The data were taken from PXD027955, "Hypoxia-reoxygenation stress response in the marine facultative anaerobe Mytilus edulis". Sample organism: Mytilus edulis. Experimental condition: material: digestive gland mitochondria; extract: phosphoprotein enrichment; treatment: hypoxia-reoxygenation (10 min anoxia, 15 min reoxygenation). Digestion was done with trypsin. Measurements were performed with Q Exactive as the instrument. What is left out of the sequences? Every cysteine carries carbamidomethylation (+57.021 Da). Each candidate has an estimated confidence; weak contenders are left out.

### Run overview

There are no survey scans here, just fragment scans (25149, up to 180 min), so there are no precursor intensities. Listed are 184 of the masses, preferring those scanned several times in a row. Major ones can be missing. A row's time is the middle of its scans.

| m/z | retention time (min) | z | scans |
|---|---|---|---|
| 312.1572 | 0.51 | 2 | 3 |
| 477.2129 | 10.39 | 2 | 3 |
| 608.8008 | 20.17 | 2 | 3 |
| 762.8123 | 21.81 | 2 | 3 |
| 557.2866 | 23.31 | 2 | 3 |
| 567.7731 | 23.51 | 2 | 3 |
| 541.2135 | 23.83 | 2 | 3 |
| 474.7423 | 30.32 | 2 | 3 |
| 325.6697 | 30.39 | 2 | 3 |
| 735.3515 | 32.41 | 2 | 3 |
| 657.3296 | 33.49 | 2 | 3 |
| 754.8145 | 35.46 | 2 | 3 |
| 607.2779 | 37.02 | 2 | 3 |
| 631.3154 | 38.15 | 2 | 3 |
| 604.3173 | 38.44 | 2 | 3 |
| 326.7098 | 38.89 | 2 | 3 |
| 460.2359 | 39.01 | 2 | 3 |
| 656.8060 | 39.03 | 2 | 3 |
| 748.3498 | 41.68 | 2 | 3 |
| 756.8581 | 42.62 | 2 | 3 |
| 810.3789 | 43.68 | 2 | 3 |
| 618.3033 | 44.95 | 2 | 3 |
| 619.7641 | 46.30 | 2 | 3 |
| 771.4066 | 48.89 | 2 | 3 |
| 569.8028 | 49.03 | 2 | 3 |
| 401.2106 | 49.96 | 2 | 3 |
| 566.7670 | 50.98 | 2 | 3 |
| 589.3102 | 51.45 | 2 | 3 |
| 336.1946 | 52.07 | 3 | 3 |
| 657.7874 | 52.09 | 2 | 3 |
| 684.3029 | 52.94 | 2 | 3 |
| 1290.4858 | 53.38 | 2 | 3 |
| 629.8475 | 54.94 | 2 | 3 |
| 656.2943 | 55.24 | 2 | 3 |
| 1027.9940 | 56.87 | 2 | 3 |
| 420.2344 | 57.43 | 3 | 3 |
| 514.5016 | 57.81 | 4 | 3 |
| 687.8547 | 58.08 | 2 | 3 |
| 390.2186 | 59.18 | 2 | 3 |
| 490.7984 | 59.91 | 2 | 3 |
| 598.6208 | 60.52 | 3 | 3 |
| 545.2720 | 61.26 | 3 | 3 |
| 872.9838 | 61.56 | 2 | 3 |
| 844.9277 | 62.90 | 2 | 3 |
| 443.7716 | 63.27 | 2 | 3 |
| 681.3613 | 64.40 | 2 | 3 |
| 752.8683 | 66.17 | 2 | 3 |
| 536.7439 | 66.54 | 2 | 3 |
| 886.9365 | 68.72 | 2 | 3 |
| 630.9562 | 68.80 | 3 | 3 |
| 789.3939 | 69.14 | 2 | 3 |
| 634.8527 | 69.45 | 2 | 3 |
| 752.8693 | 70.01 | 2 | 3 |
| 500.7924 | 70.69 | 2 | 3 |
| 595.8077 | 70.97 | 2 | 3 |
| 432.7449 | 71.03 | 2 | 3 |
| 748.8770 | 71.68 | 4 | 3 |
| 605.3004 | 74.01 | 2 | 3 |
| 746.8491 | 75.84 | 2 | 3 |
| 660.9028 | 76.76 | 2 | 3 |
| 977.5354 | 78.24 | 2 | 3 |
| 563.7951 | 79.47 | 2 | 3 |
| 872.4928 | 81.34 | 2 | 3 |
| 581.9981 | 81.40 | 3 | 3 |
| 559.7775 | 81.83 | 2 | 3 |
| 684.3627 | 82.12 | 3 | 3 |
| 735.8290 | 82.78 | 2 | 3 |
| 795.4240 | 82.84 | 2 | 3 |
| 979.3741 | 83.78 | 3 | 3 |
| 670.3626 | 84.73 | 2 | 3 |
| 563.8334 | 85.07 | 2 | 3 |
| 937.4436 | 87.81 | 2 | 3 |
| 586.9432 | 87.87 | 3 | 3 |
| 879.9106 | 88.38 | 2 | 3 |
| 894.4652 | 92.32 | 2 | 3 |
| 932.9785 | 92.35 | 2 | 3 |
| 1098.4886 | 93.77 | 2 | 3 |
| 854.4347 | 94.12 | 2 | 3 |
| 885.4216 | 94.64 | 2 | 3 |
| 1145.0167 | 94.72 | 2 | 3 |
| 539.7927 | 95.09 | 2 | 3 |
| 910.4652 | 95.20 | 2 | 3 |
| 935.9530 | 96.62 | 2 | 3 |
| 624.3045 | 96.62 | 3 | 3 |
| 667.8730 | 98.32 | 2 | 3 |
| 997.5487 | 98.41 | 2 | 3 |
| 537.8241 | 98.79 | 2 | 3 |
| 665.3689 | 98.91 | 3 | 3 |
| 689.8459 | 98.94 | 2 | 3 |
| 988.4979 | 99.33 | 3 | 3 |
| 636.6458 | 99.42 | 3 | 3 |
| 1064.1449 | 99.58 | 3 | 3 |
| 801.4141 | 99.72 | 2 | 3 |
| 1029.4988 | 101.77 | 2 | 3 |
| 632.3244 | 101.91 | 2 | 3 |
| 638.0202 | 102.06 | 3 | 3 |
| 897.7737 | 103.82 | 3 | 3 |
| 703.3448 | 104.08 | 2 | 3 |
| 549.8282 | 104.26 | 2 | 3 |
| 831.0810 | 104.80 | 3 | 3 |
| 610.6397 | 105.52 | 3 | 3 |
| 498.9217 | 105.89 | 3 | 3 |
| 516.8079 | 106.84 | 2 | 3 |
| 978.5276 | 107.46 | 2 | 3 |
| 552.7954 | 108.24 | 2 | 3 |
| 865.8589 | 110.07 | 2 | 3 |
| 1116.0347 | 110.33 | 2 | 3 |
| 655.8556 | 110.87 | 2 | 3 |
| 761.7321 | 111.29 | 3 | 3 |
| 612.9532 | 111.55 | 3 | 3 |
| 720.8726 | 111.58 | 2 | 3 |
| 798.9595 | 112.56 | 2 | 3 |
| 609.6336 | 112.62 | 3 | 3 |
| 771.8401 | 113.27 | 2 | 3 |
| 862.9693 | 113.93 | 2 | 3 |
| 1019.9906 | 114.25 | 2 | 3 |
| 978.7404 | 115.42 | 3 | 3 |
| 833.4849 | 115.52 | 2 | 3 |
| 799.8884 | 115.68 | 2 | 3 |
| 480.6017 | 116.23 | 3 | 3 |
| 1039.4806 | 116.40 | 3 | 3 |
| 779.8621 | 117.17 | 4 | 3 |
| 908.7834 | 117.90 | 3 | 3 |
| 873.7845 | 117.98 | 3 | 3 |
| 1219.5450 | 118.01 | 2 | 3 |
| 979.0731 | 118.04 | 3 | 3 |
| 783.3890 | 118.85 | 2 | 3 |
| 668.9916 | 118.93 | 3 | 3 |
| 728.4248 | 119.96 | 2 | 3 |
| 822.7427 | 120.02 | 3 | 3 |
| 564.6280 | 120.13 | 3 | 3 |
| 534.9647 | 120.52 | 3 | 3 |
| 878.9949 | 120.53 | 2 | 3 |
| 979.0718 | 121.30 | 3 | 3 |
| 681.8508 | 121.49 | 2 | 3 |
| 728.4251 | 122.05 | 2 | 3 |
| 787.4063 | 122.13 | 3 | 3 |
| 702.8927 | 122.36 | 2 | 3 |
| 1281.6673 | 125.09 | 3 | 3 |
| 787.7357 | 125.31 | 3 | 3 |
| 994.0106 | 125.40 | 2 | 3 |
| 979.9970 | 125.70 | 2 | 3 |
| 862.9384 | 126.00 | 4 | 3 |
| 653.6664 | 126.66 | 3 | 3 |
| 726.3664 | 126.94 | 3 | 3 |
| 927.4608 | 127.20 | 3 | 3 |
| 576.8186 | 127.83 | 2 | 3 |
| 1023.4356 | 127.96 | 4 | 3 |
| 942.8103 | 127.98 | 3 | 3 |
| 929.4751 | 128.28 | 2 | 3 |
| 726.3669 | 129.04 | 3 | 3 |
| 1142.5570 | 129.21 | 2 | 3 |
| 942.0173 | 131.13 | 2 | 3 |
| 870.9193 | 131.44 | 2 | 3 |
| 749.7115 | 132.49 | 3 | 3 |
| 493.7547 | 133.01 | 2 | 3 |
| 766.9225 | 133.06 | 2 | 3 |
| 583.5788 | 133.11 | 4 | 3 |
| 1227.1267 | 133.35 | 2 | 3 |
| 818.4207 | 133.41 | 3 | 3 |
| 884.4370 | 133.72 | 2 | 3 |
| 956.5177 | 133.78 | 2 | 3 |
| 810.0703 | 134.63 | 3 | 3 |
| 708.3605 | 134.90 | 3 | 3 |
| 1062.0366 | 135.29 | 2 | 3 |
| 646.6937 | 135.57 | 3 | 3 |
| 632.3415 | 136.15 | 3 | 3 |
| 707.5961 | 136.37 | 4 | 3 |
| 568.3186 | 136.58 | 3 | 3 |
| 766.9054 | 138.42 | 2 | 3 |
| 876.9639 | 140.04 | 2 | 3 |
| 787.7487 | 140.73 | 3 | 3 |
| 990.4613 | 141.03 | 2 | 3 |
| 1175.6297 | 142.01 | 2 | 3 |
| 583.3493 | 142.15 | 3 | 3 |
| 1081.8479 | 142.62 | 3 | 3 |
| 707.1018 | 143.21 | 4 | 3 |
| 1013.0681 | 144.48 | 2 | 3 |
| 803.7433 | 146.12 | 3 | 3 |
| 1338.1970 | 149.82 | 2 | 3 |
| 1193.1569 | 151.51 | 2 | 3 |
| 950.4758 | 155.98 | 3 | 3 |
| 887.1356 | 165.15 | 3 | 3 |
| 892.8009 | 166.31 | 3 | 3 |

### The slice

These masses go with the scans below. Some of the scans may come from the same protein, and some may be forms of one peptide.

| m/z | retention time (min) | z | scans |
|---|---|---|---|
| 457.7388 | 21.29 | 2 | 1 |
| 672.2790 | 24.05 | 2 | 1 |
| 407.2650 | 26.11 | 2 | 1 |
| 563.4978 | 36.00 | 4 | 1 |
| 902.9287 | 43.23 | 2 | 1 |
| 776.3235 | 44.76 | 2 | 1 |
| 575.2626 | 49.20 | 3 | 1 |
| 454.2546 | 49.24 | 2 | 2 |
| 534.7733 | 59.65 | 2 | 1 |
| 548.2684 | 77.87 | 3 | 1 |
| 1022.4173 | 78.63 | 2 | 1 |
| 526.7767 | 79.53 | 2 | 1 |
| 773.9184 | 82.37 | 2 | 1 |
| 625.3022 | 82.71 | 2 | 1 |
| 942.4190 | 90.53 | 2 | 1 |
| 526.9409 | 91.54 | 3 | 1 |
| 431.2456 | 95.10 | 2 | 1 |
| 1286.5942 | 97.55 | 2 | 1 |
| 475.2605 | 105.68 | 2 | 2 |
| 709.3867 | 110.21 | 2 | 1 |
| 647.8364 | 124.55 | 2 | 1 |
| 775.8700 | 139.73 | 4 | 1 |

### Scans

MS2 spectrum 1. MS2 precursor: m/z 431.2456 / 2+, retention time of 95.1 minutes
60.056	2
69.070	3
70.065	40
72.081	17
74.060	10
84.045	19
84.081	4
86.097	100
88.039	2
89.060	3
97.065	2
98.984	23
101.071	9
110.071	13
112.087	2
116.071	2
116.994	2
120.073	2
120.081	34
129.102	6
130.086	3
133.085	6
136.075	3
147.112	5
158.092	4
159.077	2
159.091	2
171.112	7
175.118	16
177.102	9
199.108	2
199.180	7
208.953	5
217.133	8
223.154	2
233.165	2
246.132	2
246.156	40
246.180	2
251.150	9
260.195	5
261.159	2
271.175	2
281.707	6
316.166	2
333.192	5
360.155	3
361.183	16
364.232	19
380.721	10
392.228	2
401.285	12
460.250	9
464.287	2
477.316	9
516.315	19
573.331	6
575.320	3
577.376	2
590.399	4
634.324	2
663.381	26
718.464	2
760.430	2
Candidates:
1. TPFDILR (confidence 0.99)
Assignments: 70.065 = P immonium | 74.060 = a1 | 86.097 = L/I immonium | 88.039 = D immonium | 112.087 = R-NH3 immonium | 120.081 = F immonium | 158.092 = y1-NH3 | 171.112 = a2 | 175.118 = y1 | 199.108 = b2 | 271.175 = y2-NH3 | 360.155 = internal PFD | 380.721 = y6(2+) | 401.285 = y3 | 516.315 = y4 | 663.381 = y5 | 760.430 = y6

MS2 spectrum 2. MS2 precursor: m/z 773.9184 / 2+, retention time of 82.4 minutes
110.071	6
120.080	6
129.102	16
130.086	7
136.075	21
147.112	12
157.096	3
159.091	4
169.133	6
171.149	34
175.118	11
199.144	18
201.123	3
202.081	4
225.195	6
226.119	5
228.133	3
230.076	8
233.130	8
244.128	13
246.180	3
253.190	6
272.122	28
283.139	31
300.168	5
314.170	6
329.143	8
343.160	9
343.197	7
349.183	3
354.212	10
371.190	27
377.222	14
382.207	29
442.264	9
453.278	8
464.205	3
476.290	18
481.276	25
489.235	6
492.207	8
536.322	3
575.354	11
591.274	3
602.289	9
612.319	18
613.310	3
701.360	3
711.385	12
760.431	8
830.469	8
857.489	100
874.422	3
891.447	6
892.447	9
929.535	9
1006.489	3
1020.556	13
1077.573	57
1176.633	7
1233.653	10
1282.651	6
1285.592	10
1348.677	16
Candidates:
1. VVDGVGYPGQVVMVK (confidence 0.99)
Assignments: 129.102 = y1-H2O | 130.086 = y1-NH3 | 136.075 = Y immonium | 147.112 = y1 | 157.096 = internal GV | 171.149 = a2 | 199.144 = b2 | 228.133 = internal QV | 246.180 = y2 | 272.122 = internal VDG | 283.139 = internal PGQ | 314.170 = b3 | 329.143 = internal DGVG | 343.197 = a4 | 371.190 = b4 | 377.222 = y3 | 382.207 = internal PGQV | 476.290 = y4 | 481.276 = internal PGQVV | 575.354 = y5 | 612.319 = internal PGQVVM | 760.431 = y7 | 857.489 = y8 | 1020.556 = y9 | 1077.573 = y10 | 1176.633 = y11 | 1233.653 = y12 | 1348.677 = y13

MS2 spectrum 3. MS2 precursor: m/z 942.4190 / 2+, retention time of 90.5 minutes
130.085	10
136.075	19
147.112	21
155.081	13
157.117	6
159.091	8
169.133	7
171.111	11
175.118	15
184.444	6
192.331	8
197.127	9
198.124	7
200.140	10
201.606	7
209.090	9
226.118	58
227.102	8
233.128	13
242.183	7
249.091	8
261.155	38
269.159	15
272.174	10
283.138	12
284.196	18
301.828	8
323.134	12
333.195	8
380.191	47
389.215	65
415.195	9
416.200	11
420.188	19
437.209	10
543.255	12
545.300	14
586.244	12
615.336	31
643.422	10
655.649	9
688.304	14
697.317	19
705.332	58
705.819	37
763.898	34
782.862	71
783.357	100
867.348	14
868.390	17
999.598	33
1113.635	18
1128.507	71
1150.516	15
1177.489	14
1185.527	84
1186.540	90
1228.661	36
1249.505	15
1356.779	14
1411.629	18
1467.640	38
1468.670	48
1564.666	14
Candidates:
1. N[+0.9840]GFPGPQGPYYCGVGANK (confidence 0.90)
2. NGFPGPQ[+0.9840]GPYYCGVGANK (confidence 0.05)
Positional isomers that this scan does not fully resolve.
Assignments (top candidate): 130.085 = y1-NH3 | 136.075 = Y immonium | 147.112 = y1 | 261.155 = y2 | 283.138 = internal GPQ | 380.191 = internal PGPQ | 389.215 = y4 | 437.209 = internal PGPQG | 543.255 = internal PQGPY | 545.300 = y6 | 688.304 = y7-NH3 | 697.317 = y13-NH3(2+) | 705.332 = y7 | 705.819 = y13(2+) | 782.862 = y15(2+) | 783.357 = y15(2+)+i | 868.390 = y8 | 1128.507 = y10 | 1185.527 = y11 | 1186.540 = y11+i | 1467.640 = y14

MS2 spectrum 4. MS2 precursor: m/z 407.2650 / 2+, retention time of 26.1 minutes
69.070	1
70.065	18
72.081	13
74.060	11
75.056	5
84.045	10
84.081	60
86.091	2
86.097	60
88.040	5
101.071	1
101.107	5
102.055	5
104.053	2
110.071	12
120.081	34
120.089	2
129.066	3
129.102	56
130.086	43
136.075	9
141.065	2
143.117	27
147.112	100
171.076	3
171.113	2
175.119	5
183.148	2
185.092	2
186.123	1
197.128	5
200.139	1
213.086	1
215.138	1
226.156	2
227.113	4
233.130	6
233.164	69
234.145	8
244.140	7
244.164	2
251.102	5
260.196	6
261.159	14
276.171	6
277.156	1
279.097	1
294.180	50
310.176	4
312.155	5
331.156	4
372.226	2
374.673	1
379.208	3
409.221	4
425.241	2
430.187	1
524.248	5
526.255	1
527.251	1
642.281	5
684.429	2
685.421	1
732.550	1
Candidates: none found

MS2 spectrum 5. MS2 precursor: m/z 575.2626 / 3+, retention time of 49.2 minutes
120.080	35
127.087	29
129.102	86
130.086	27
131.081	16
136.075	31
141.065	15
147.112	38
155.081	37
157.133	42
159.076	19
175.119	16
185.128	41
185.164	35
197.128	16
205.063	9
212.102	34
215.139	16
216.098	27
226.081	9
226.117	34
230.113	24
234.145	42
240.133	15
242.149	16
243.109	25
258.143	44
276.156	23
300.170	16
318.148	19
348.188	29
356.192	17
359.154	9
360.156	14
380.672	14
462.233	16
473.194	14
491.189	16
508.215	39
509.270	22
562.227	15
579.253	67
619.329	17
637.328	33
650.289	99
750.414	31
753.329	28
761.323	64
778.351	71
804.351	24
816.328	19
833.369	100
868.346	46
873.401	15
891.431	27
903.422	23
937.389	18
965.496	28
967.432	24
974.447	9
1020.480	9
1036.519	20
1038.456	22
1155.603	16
Candidates:
1. ASAMNTQELQAACNSK (confidence 0.99)
Assignments: 129.102 = y1-H2O | 130.086 = y1-NH3 | 131.081 = a2 | 141.065 = b2-H2O | 147.112 = y1 | 159.076 = b2 | 212.102 = b3-H2O | 230.113 = b3 | 234.145 = y2 | 348.188 = y3 | 359.154 = internal TQE | 380.672 = y7-H2O(2+) | 473.194 = internal NTQE | 491.189 = y4-NH3 | 508.215 = y4 | 562.227 = y5-NH3 | 579.253 = y5 | 650.289 = y6 | 761.323 = y7-NH3 | 778.351 = y7 | 891.431 = y8 | 1020.480 = y9

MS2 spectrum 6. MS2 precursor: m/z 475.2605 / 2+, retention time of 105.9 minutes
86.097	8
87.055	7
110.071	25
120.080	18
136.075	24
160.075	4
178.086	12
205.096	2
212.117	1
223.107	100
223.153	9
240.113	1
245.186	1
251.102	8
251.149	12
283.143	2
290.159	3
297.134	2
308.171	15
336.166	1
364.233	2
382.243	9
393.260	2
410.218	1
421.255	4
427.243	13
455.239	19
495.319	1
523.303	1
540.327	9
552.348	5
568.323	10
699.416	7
Candidates:
1. SYFGLHII (confidence 0.99)
Assignments: 86.097 = L/I immonium | 110.071 = H immonium | 120.080 = F immonium | 136.075 = Y immonium | 205.096 = internal FG | 223.107 = a2 | 223.153 = internal LH-CO | 245.186 = y2 | 251.102 = b2 | 251.149 = internal LH | 308.171 = internal GLH | 364.233 = y3-H2O | 382.243 = y3 | 421.255 = internal GLHI | 455.239 = internal FGLH | 552.348 = y5 | 699.416 = y6

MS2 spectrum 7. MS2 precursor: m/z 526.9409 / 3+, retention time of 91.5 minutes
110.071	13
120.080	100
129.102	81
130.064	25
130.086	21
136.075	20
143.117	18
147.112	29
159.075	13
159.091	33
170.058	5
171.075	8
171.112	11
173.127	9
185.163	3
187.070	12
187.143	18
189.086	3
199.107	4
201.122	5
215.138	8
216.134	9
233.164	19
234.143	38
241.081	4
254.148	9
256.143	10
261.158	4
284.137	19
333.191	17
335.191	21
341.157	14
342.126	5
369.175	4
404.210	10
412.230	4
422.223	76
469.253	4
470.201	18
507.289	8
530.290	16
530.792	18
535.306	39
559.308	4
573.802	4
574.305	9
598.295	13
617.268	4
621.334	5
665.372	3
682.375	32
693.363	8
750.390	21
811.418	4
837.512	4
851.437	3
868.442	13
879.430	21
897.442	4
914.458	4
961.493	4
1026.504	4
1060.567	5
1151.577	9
Candidates:
1. EGIKPWGEFISTSK (confidence 0.99)
Assignments: 120.080 = F immonium | 129.102 = y1-H2O | 130.086 = y1-NH3 | 143.117 = internal GI-CO | 147.112 = y1 | 159.075 = a2 | 159.091 = W immonium | 171.075 = internal ST-H2O | 171.112 = internal GI | 173.127 = internal IS-CO | 187.070 = b2 | 189.086 = internal ST | 201.122 = internal IS | 216.134 = y2-H2O | 233.164 = internal FI-CO | 234.143 = y2 | 254.148 = b5-H2O(2+) | 256.143 = internal PW-CO | 261.158 = internal FI | 284.137 = internal PW | 335.191 = y3 | 341.157 = internal PWG | 404.210 = y4-H2O | 412.230 = internal KPW | 422.223 = y4 | 469.253 = internal KPWG | 470.201 = internal PWGE | 507.289 = b5-H2O | 535.306 = y5 | 617.268 = internal PWGEF | 682.375 = y6 | 693.363 = b6-H2O | 750.390 = b7-H2O | 811.418 = y7 | 868.442 = y8 | 879.430 = b8-H2O | 897.442 = b8 | 1026.504 = b9-H2O | 1151.577 = y10

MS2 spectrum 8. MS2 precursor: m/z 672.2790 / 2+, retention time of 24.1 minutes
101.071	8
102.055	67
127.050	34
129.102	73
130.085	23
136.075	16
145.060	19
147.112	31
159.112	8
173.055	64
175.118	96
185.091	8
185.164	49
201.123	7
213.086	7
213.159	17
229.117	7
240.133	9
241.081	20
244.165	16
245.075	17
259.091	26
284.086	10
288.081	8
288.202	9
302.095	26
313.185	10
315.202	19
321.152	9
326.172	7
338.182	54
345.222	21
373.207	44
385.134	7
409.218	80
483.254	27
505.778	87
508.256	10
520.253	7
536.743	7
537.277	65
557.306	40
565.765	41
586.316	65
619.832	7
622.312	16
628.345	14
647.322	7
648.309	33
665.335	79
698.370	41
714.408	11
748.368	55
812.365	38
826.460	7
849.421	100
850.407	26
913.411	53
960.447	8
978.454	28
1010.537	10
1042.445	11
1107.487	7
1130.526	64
Candidates:
1. GDEETM[+15.9949]QQAYR (confidence 0.99)
Assignments: 101.071 = Q immonium | 102.055 = E immonium | 136.075 = Y immonium | 145.060 = a2 | 173.055 = b2 | 175.118 = y1 | 284.086 = b3-H2O | 302.095 = b3 | 321.152 = y2-NH3 | 338.182 = y2 | 409.218 = y3 | 520.253 = y4-NH3 | 537.277 = y4 | 648.309 = y5-NH3 | 665.335 = y5 | 748.368 = y6-CH4SO | 812.365 = y6 | 849.421 = y7-CH4SO | 913.411 = y7 | 978.454 = y8-CH4SO | 1042.445 = y8

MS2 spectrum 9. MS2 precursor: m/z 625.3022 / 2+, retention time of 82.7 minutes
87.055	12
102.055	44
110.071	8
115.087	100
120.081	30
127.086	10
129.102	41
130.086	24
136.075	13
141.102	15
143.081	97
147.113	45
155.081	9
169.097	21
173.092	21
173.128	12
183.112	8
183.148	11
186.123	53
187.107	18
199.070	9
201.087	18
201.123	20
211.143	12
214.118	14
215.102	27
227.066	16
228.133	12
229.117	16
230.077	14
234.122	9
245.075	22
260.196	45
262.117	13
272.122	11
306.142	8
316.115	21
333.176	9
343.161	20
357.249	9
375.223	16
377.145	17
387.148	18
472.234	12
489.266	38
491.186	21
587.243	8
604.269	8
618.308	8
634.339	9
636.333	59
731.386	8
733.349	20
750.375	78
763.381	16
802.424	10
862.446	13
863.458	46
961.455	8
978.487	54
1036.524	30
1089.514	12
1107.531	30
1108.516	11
Candidates:
1. AAEDLNFNDLK (confidence 0.90)
Assignments: 87.055 = N immonium | 102.055 = E immonium | 115.087 = a2 | 120.081 = F immonium | 129.102 = y1-H2O | 130.086 = y1-NH3 | 143.081 = b2 | 147.113 = y1 | 173.092 = internal AE-CO | 201.087 = internal AE | 201.123 = internal DL-CO | 227.066 = internal ED-H2O | 228.133 = internal LN | 229.117 = internal DL | 230.077 = internal ND | 234.122 = internal NF-CO | 245.075 = internal ED | 260.196 = y2 | 262.117 = internal NF | 272.122 = b3 | 316.115 = internal AED | 343.161 = internal DLN | 375.223 = y3 | 377.145 = internal FND | 387.148 = b4 | 472.234 = y4-NH3 | 489.266 = y4 | 491.186 = internal NFND | 636.333 = y5 | 733.349 = y6-NH3 | 750.375 = y6 | 863.458 = y7 | 961.455 = y8-NH3 | 978.487 = y8 | 1089.514 = y9-H2O | 1107.531 = y9

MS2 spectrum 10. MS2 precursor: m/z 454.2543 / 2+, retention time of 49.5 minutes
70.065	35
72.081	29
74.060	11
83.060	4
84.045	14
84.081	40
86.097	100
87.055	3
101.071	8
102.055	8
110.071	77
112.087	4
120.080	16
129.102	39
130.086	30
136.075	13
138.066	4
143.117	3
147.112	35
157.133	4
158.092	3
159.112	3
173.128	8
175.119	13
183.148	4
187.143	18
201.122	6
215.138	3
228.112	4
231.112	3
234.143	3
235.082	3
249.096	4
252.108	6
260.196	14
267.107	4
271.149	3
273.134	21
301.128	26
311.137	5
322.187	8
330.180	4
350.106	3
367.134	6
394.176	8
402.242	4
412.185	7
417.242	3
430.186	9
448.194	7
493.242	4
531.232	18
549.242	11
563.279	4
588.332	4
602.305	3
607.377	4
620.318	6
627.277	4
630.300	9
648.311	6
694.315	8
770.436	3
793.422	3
Candidates:
1. HYFTVLK (confidence 0.99)
Assignments: 72.081 = V immonium | 74.060 = T immonium | 84.081 = K-NH3 immonium | 86.097 = L/I immonium | 110.071 = H immonium | 120.080 = F immonium | 129.102 = y1-H2O | 130.086 = y1-NH3 | 136.075 = Y immonium | 147.112 = y1 | 173.128 = internal TV-CO | 201.122 = internal TV | 260.196 = y2 | 273.134 = a2 | 301.128 = b2 | 311.137 = internal YF | 394.176 = internal YFT-H2O | 412.185 = internal YFT | 430.186 = b3-H2O | 448.194 = b3 | 531.232 = b4-H2O | 549.242 = b4 | 607.377 = y5 | 620.318 = a5 | 630.300 = b5-H2O | 648.311 = b5 | 770.436 = y6

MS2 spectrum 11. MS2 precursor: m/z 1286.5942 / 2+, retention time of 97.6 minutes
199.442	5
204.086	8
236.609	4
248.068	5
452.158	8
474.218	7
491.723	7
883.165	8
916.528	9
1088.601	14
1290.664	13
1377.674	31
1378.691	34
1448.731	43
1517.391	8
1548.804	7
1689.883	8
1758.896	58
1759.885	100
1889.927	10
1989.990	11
Candidates:
1. SCFGMTEPNVASSDATNIQSSIVR isolated at M+1 (confidence 0.85)
2. another sequence or form (confidence 0.15)
Assignments: 248.068 = b2 | 452.158 = b4 | 916.528 = y8 | 1088.601 = y10 | 1290.664 = y12 | 1448.731 = y14 | 1758.896 = y17 | 1759.885 = y17+i

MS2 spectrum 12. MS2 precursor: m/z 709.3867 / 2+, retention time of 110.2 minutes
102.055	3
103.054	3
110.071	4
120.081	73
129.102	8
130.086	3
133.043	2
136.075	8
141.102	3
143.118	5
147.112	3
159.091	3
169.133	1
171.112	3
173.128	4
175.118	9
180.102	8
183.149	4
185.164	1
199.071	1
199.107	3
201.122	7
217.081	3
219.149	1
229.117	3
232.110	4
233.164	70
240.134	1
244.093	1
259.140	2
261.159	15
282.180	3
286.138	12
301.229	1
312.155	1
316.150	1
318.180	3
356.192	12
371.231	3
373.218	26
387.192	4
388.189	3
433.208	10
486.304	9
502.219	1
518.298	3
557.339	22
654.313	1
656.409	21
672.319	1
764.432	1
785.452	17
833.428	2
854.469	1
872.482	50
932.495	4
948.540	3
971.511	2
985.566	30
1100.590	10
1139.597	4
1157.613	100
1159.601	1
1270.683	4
Candidates:
1. FIGDLSEVALPTR (confidence 0.99)
Assignments: 102.055 = E immonium | 120.081 = F immonium | 143.118 = internal IG-CO | 171.112 = internal IG | 173.128 = internal LS-CO | 175.118 = y1 | 199.071 = internal SE-H2O | 199.107 = internal PT | 201.122 = internal LS | 217.081 = internal SE | 229.117 = internal DL | 233.164 = a2 | 259.140 = y2-NH3 | 261.159 = b2 | 282.180 = internal ALP | 286.138 = internal IGD | 316.150 = internal DLS | 318.180 = b3 | 356.192 = y3-NH3 | 373.218 = y3 | 433.208 = b4 | 486.304 = y4 | 557.339 = y5 | 656.409 = y6 | 785.452 = y7 | 854.469 = y8-H2O | 872.482 = y8 | 985.566 = y9 | 1100.590 = y10 | 1139.597 = y11-H2O | 1157.613 = y11

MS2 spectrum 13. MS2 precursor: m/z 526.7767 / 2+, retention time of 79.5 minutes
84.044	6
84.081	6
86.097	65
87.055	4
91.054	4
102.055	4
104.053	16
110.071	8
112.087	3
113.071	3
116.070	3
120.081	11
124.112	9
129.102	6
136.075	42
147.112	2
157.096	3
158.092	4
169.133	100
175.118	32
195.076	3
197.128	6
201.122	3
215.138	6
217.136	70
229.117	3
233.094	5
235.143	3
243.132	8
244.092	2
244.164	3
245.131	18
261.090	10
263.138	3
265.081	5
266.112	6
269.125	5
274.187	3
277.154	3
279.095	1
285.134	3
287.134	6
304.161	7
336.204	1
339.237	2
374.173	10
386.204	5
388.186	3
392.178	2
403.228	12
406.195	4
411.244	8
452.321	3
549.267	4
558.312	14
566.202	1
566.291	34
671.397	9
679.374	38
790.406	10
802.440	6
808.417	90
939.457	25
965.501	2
Candidates:
1. LMELYVER (confidence 0.99)
Assignments: 84.044 = E-H2O immonium | 86.097 = L/I immonium | 102.055 = E immonium | 104.053 = M immonium | 112.087 = R-NH3 immonium | 136.075 = Y immonium | 158.092 = y1-NH3 | 175.118 = y1 | 201.122 = internal VE-CO | 215.138 = internal EL-CO | 217.136 = a2 | 229.117 = internal VE | 233.094 = internal ME-CO | 235.143 = internal YV-CO | 243.132 = internal EL | 245.131 = b2 | 261.090 = internal ME | 263.138 = internal YV | 277.154 = internal LY | 287.134 = y2-NH3 | 304.161 = y2 | 374.173 = b3 | 386.204 = y3-NH3 | 388.186 = internal ELY-H2O | 392.178 = internal YVE | 403.228 = y3 | 406.195 = internal ELY | 549.267 = y4-NH3 | 566.291 = y4 | 679.374 = y5 | 790.406 = y6-H2O | 808.417 = y6 | 939.457 = y7

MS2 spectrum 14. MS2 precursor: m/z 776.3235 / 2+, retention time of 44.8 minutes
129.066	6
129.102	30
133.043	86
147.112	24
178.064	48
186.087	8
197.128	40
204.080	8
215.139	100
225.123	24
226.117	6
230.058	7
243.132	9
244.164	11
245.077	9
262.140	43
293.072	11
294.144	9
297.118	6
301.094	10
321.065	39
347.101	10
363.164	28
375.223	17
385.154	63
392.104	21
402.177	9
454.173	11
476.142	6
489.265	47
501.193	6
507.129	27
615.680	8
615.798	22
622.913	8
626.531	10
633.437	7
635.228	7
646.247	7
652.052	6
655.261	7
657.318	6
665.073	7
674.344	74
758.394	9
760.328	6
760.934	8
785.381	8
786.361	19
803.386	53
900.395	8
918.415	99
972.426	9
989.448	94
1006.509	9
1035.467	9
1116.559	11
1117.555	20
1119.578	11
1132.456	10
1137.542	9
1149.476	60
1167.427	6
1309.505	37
Candidates:
1. EICCADEGQNLDK (confidence 0.99)
Assignments: 129.102 = y1-H2O | 133.043 = C(cam) immonium | 147.112 = y1 | 186.087 = internal GQ | 215.139 = a2 | 225.123 = b2-H2O | 243.132 = b2 | 245.077 = internal DE | 262.140 = y2 | 293.072 = internal CC-CO | 321.065 = internal CC | 347.101 = internal CAD | 375.223 = y3 | 385.154 = b3-H2O | 392.104 = internal CCA | 476.142 = internal CADE | 489.265 = y4 | 507.129 = internal CCAD | 646.247 = y11-H2O(2+) | 655.261 = y11(2+) | 657.318 = y6-NH3 | 674.344 = y6 | 785.381 = y7-H2O | 786.361 = y7-NH3 | 803.386 = y7 | 900.395 = y8-H2O | 918.415 = y8 | 972.426 = y9-NH3 | 989.448 = y9 | 1132.456 = y10-NH3 | 1149.476 = y10 | 1309.505 = y11

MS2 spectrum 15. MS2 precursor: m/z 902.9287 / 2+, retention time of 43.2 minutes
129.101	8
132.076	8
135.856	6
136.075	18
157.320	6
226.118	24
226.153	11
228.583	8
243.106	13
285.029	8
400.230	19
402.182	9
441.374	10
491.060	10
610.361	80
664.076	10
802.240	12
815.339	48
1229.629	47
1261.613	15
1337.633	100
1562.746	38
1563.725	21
Candidates:
1. NQPQPEASGGNDPIPQR (confidence 0.90)
Assignments: 226.118 = internal QP | 243.106 = b2 | 400.230 = y3 | 610.361 = y5 | 1337.633 = y13 | 1562.746 = y15

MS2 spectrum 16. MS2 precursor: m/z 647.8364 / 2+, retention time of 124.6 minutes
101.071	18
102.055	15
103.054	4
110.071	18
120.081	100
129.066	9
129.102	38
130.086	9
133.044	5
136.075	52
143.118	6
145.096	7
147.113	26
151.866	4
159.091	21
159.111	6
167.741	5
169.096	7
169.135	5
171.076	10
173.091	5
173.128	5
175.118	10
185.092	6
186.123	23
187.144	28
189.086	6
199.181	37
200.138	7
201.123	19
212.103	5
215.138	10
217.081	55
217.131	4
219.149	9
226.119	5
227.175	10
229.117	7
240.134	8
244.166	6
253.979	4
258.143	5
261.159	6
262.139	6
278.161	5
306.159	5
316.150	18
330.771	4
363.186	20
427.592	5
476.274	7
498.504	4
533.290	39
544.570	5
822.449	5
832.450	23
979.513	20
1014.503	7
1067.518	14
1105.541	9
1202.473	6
Candidates:
1. TDVFWIGLTDK (confidence 0.99)
Assignments: 120.081 = F immonium | 129.102 = y1-H2O | 130.086 = y1-NH3 | 147.113 = y1 | 159.091 = W immonium | 187.144 = internal LT-CO | 189.086 = a2 | 215.138 = internal LT | 217.081 = b2 | 258.143 = y5-H2O(2+) | 262.139 = y2 | 316.150 = b3 | 363.186 = y3 | 476.274 = y4 | 533.290 = y5 | 832.450 = y7 | 979.513 = y8

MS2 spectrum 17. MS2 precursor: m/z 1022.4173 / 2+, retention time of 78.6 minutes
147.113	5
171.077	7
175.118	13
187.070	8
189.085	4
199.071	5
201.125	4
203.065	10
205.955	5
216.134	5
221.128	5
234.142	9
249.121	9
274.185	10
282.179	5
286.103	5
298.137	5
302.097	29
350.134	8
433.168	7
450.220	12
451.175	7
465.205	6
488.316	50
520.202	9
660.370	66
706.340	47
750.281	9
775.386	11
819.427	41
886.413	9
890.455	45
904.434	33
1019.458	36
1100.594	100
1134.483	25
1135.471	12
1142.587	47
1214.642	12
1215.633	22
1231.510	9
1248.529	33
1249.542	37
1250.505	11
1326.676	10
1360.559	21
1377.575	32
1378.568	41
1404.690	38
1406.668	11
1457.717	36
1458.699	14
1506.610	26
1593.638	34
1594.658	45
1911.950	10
Candidates:
1. SDFTSEENDDEDGDTLVR (confidence 0.99)
Assignments: 175.118 = y1 | 203.065 = b2 | 274.185 = y2 | 302.097 = internal EDG | 350.134 = b3 | 433.168 = b4-H2O | 451.175 = b4 | 488.316 = y4 | 520.202 = b5-H2O | 660.370 = y6 | 775.386 = y7 | 886.413 = y8-H2O | 904.434 = y8 | 1019.458 = y9 | 1134.483 = y10 | 1231.510 = y11-NH3 | 1248.529 = y11 | 1249.542 = y11+i | 1360.559 = y12-NH3 | 1377.575 = y12 | 1378.568 = y12+i | 1506.610 = y13 | 1593.638 = y14

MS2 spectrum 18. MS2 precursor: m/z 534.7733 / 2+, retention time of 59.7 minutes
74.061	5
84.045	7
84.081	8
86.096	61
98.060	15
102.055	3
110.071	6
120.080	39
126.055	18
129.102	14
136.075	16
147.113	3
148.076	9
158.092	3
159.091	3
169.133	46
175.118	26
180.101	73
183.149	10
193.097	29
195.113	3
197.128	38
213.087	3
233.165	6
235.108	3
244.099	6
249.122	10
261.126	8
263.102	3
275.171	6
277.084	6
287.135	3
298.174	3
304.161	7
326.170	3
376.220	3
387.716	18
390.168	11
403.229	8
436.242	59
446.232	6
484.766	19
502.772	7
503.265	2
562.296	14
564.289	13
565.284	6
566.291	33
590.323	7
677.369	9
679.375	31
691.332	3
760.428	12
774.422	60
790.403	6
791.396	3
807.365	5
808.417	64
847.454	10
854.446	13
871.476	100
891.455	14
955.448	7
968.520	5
Compared with scan 13, this peptide measures about 15.99 Da heavier. Shared peaks include that scan's y1, y2, y3, y4, y5 and y6. Moved by the same mass: that scan's b2 to 261.126, b3 to 390.168, y7 to 955.448.
Candidates:
1. LM[+15.9949]ELYVER (confidence 0.99)
Assignments: 84.045 = E-H2O immonium | 86.096 = L/I immonium | 102.055 = E immonium | 136.075 = Y immonium | 158.092 = y1-NH3 | 175.118 = y1 | 197.128 = b2-CH4SO | 261.126 = b2 | 287.135 = y2-NH3 | 304.161 = y2 | 326.170 = b3-CH4SO | 376.220 = internal LYV | 390.168 = b3 | 403.229 = y3 | 502.772 = parent-CH4SO(2+) | 566.291 = y4 | 679.375 = y5 | 790.403 = y6-H2O | 791.396 = y6-NH3 | 808.417 = y6 | 891.455 = y7-CH4SO | 955.448 = y7

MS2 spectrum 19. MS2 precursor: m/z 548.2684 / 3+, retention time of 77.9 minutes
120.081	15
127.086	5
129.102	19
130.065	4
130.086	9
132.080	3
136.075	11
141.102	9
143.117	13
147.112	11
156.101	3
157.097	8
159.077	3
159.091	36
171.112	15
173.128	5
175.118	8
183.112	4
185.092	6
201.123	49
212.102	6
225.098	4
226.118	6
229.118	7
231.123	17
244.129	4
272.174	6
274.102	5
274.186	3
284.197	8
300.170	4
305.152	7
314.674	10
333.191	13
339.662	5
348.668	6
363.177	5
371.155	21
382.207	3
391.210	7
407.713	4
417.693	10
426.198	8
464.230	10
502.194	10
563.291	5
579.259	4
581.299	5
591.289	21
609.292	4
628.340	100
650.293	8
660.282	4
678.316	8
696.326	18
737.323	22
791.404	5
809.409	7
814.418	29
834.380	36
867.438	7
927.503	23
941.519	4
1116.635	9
Candidates:
1. DIDKHSLPSADMWK (confidence 0.99)
Assignments: 129.102 = y1-H2O | 130.086 = y1-NH3 | 147.112 = y1 | 157.097 = internal PS-CO | 159.077 = internal SA | 159.091 = W immonium | 185.092 = internal PS | 201.123 = a2 | 225.098 = internal HS | 229.118 = b2 | 244.129 = internal DK | 274.102 = internal SAD | 305.152 = b5(2+) | 333.191 = y2 | 339.662 = b6-H2O(2+) | 348.668 = b6(2+) | 371.155 = internal PSAD | 417.693 = y7(2+) | 464.230 = y3 | 502.194 = internal PSADM | 579.259 = y4 | 581.299 = a5 | 591.289 = b5-H2O | 609.292 = b5 | 650.293 = y5 | 678.316 = b6-H2O | 696.326 = b6 | 737.323 = y6 | 791.404 = b7-H2O | 809.409 = b7 | 834.380 = y7

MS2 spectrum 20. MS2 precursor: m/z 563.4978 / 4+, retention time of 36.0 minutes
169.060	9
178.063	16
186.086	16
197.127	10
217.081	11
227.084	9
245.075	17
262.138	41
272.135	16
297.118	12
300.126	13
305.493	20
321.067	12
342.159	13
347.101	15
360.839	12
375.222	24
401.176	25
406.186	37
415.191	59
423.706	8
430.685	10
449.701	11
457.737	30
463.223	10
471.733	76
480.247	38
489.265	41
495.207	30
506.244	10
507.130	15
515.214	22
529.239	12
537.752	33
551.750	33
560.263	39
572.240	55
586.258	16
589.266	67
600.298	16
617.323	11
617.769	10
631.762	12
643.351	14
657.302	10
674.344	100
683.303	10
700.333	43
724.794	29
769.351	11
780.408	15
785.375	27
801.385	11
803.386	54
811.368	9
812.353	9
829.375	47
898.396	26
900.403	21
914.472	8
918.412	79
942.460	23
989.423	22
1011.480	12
Relative to scan 14, this peptide measures about 699.33 Da heavier. The peaks in common include that scan's y2, y3, y4, y6, y7 and y8. Shifted by that mass: that scan's b2 to 942.460 (b8 here).
Candidates:
1. RDENGKEICCADEGQNLDK (confidence 0.99)
Assignments: 186.086 = internal GQ | 217.081 = internal DE-CO | 245.075 = internal DE | 262.138 = y2 | 272.135 = b2 | 321.067 = internal CC | 342.159 = b6-NH3(2+) | 347.101 = internal CAD | 375.222 = y3 | 401.176 = b3 | 406.186 = b7-H2O(2+) | 415.191 = b7(2+) | 463.223 = b8-NH3(2+) | 471.733 = b8(2+) | 489.265 = y4 | 507.130 = internal CCAD | 515.214 = b4 | 551.750 = b9(2+) | 572.240 = b5 | 600.298 = y5-NH3 | 617.323 = y5 | 631.762 = b10(2+) | 674.344 = y6 | 683.303 = b6-NH3 | 700.333 = b6 | 724.794 = b12(2+) | 785.375 = y7-H2O | 801.385 = a7 | 803.386 = y7 | 811.368 = b7-H2O | 812.353 = b7-NH3 | 829.375 = b7 | 900.403 = y8-H2O | 918.412 = y8 | 942.460 = b8

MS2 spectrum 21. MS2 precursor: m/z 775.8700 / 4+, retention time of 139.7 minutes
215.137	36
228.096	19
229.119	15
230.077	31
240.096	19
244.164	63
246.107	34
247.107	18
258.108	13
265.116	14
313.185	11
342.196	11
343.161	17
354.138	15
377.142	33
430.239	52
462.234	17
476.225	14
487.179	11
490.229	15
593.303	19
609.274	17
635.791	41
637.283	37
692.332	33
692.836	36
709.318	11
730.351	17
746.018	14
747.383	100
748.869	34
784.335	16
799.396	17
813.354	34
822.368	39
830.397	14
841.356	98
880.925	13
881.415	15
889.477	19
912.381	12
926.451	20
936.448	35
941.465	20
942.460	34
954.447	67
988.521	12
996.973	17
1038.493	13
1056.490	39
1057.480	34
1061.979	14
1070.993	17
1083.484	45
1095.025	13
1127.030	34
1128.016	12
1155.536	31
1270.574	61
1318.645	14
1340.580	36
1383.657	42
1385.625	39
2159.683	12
Candidates:
1. DTHPWFGIEQEYTLLDVDGHPYGWPK (confidence 0.98)
Assignments: 215.137 = internal TL | 240.096 = internal EQ-H2O | 244.164 = y2 | 247.107 = internal YT-H2O | 258.108 = internal EQ | 265.116 = internal YT | 354.138 = b3 | 430.239 = y3 | 635.791 = y11(2+) | 692.332 = y12(2+) | 692.836 = y12(2+)+i | 730.351 = y6-NH3 | 747.383 = y6 | 748.869 = y13(2+) | 784.335 = b6 | 799.396 = y14(2+) | 841.356 = b7 | 880.925 = y15(2+) | 926.451 = a8 | 936.448 = y16-H2O(2+) | 941.465 = y8 | 954.447 = b8 | 1056.490 = y9 | 1083.484 = b9 | 1155.536 = y10 | 1270.574 = y11 | 1340.580 = b11 | 1383.657 = y12

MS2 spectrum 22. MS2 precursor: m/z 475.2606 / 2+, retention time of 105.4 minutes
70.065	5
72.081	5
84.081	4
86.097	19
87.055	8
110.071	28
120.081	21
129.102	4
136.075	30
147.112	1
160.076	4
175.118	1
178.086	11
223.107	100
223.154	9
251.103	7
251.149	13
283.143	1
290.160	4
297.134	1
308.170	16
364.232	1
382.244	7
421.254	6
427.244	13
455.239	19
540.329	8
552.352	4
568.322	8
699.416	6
Same precursor as scan 6. Shared peaks include scan 6's b2, y3, y5 and y6.
Candidates:
1. SYFGLHII (confidence 0.90)
Assignments: 86.097 = L/I immonium | 110.071 = H immonium | 120.081 = F immonium | 136.075 = Y immonium | 223.107 = a2 | 223.154 = internal LH-CO | 251.103 = b2 | 251.149 = internal LH | 308.170 = internal GLH | 364.232 = y3-H2O | 382.244 = y3 | 421.254 = internal GLHI | 455.239 = internal FGLH | 552.352 = y5 | 699.416 = y6

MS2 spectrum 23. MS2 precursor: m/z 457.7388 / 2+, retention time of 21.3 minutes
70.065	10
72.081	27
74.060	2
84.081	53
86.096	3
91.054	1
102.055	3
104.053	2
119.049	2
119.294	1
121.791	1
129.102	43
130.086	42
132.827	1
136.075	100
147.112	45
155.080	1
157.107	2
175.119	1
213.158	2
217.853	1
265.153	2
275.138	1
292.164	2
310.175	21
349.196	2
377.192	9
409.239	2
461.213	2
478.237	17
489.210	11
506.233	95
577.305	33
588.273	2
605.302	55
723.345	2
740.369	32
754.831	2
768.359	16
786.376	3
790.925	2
Candidates:
1. RGYEVYK (confidence 0.95)
Assignments: 72.081 = V immonium | 84.081 = K-NH3 immonium | 102.055 = E immonium | 129.102 = y1-H2O | 130.086 = y1-NH3 | 136.075 = Y immonium | 147.112 = y1 | 292.164 = y2-H2O | 310.175 = y2 | 349.196 = a3 | 377.192 = b3 | 409.239 = y3 | 478.237 = a4 | 489.210 = b4-NH3 | 506.233 = b4 | 577.305 = a5 | 588.273 = b5-NH3 | 605.302 = b5 | 740.369 = a6 | 768.359 = b6

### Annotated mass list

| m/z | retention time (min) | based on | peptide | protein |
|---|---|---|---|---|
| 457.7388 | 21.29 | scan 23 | RGYEVYK | CYC1 (A0A8S3S9P6) |
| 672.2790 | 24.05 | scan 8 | GDEETM[+15.9949]QQAYR | GlmS (A0A8S3SLR8) |
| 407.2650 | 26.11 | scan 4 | no label | - |
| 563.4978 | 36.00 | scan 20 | RDENGKEICCADEGQNLDK | a variant or close relative of TNFSF10 (A0A8S3PV99) |
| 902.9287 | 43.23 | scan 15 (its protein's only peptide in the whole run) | NQPQPEASGGNDPIPQR | non-specific serine/threonine protein kinase (A0A8S3PSU3) (rests on one peptide) |
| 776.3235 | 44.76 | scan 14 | EICCADEGQNLDK | TNFSF10 (A0A8S3PV99) |
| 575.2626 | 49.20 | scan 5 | ASAMNTQELQAACNSK | a variant or close relative of TNFSF10 (A0A8S3PV99) |
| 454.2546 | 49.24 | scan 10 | HYFTVLK | CYC1 (A0A8S3S9P6) |
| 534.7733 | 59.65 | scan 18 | LM[+15.9949]ELYVER | TNFSF10 (A0A8S3PV99) |
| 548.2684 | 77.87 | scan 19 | DIDKHSLPSADMWK | ACAD10 (A0A8S3RDY9) |
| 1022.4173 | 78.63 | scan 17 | SDFTSEENDDEDGDTLVR | Anion exchange protein (A0A8S3R493) |
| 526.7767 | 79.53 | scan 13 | LMELYVER | TNFSF10 (A0A8S3PV99) |
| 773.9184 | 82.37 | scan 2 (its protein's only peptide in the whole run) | VVDGVGYPGQVVMVK | Large ribosomal subunit protein bL9m (A0A8S3RXI4) (rests on one peptide) |
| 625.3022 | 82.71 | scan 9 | AAEDLNFNDLK | Protein SSUH2 homolog (A0A8S3Q1J0) |
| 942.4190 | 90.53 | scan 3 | N[+0.9840]GFPGPQGPYYCGVGANK (site uncertain) | Glutamine synthetase (A0A8S3UFI2) |
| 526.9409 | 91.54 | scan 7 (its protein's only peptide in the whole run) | EGIKPWGEFISTSK | PRA1 family protein (A0A8S3U5E6) (rests on one peptide) |
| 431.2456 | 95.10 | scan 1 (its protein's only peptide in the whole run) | TPFDILR | Uncharacterized protein (A0A8S3RXQ5) (rests on one peptide) |
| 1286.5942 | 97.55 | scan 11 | SCFGMTEPNVASSDATNIQSSIVR isolated at M+1 | ACAD10 (A0A8S3RDY9) |
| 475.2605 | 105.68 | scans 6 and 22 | SYFGLHII | TNFSF10 (A0A8S3PV99) |
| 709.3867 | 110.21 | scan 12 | FIGDLSEVALPTR | Anion exchange protein (A0A8S3R493) |
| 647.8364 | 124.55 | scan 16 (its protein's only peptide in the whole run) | TDVFWIGLTDK | MRC (A0A8S3SR80) (rests on one peptide) |
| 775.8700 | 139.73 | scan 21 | DTHPWFGIEQEYTLLDVDGHPYGWPK | Glutamine synthetase (A0A8S3UFI2) |

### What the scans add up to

- Scans 3 and 21: 2 peptides of Glutamine synthetase (MEDL_53446, A0A8S3UFI2). These scans cover residues 158-201 of its 395 residues.
- Scans 5, 6, 13, 14, 18, 20 and 22: 5 peptides of TNFSF10 (MEDL_3071, A0A8S3PV99) or of its close relatives.
- Scans 10 and 23: 2 peptides of CYC1 (MEDL_29731, A0A8S3S9P6). These scans cover residues 92-98 and 289-295 of its 305 residues.
- Scans 11 and 19: 2 peptides of ACAD10 (MEDL_20505, A0A8S3RDY9). These scans cover residues 125-138 and 227-250 of its 483 residues.
- Scans 12 and 17: 2 peptides of Anion exchange protein (MEDL_18533, A0A8S3R493). These scans cover residues 246-258 and 346-363 of its 1028 residues.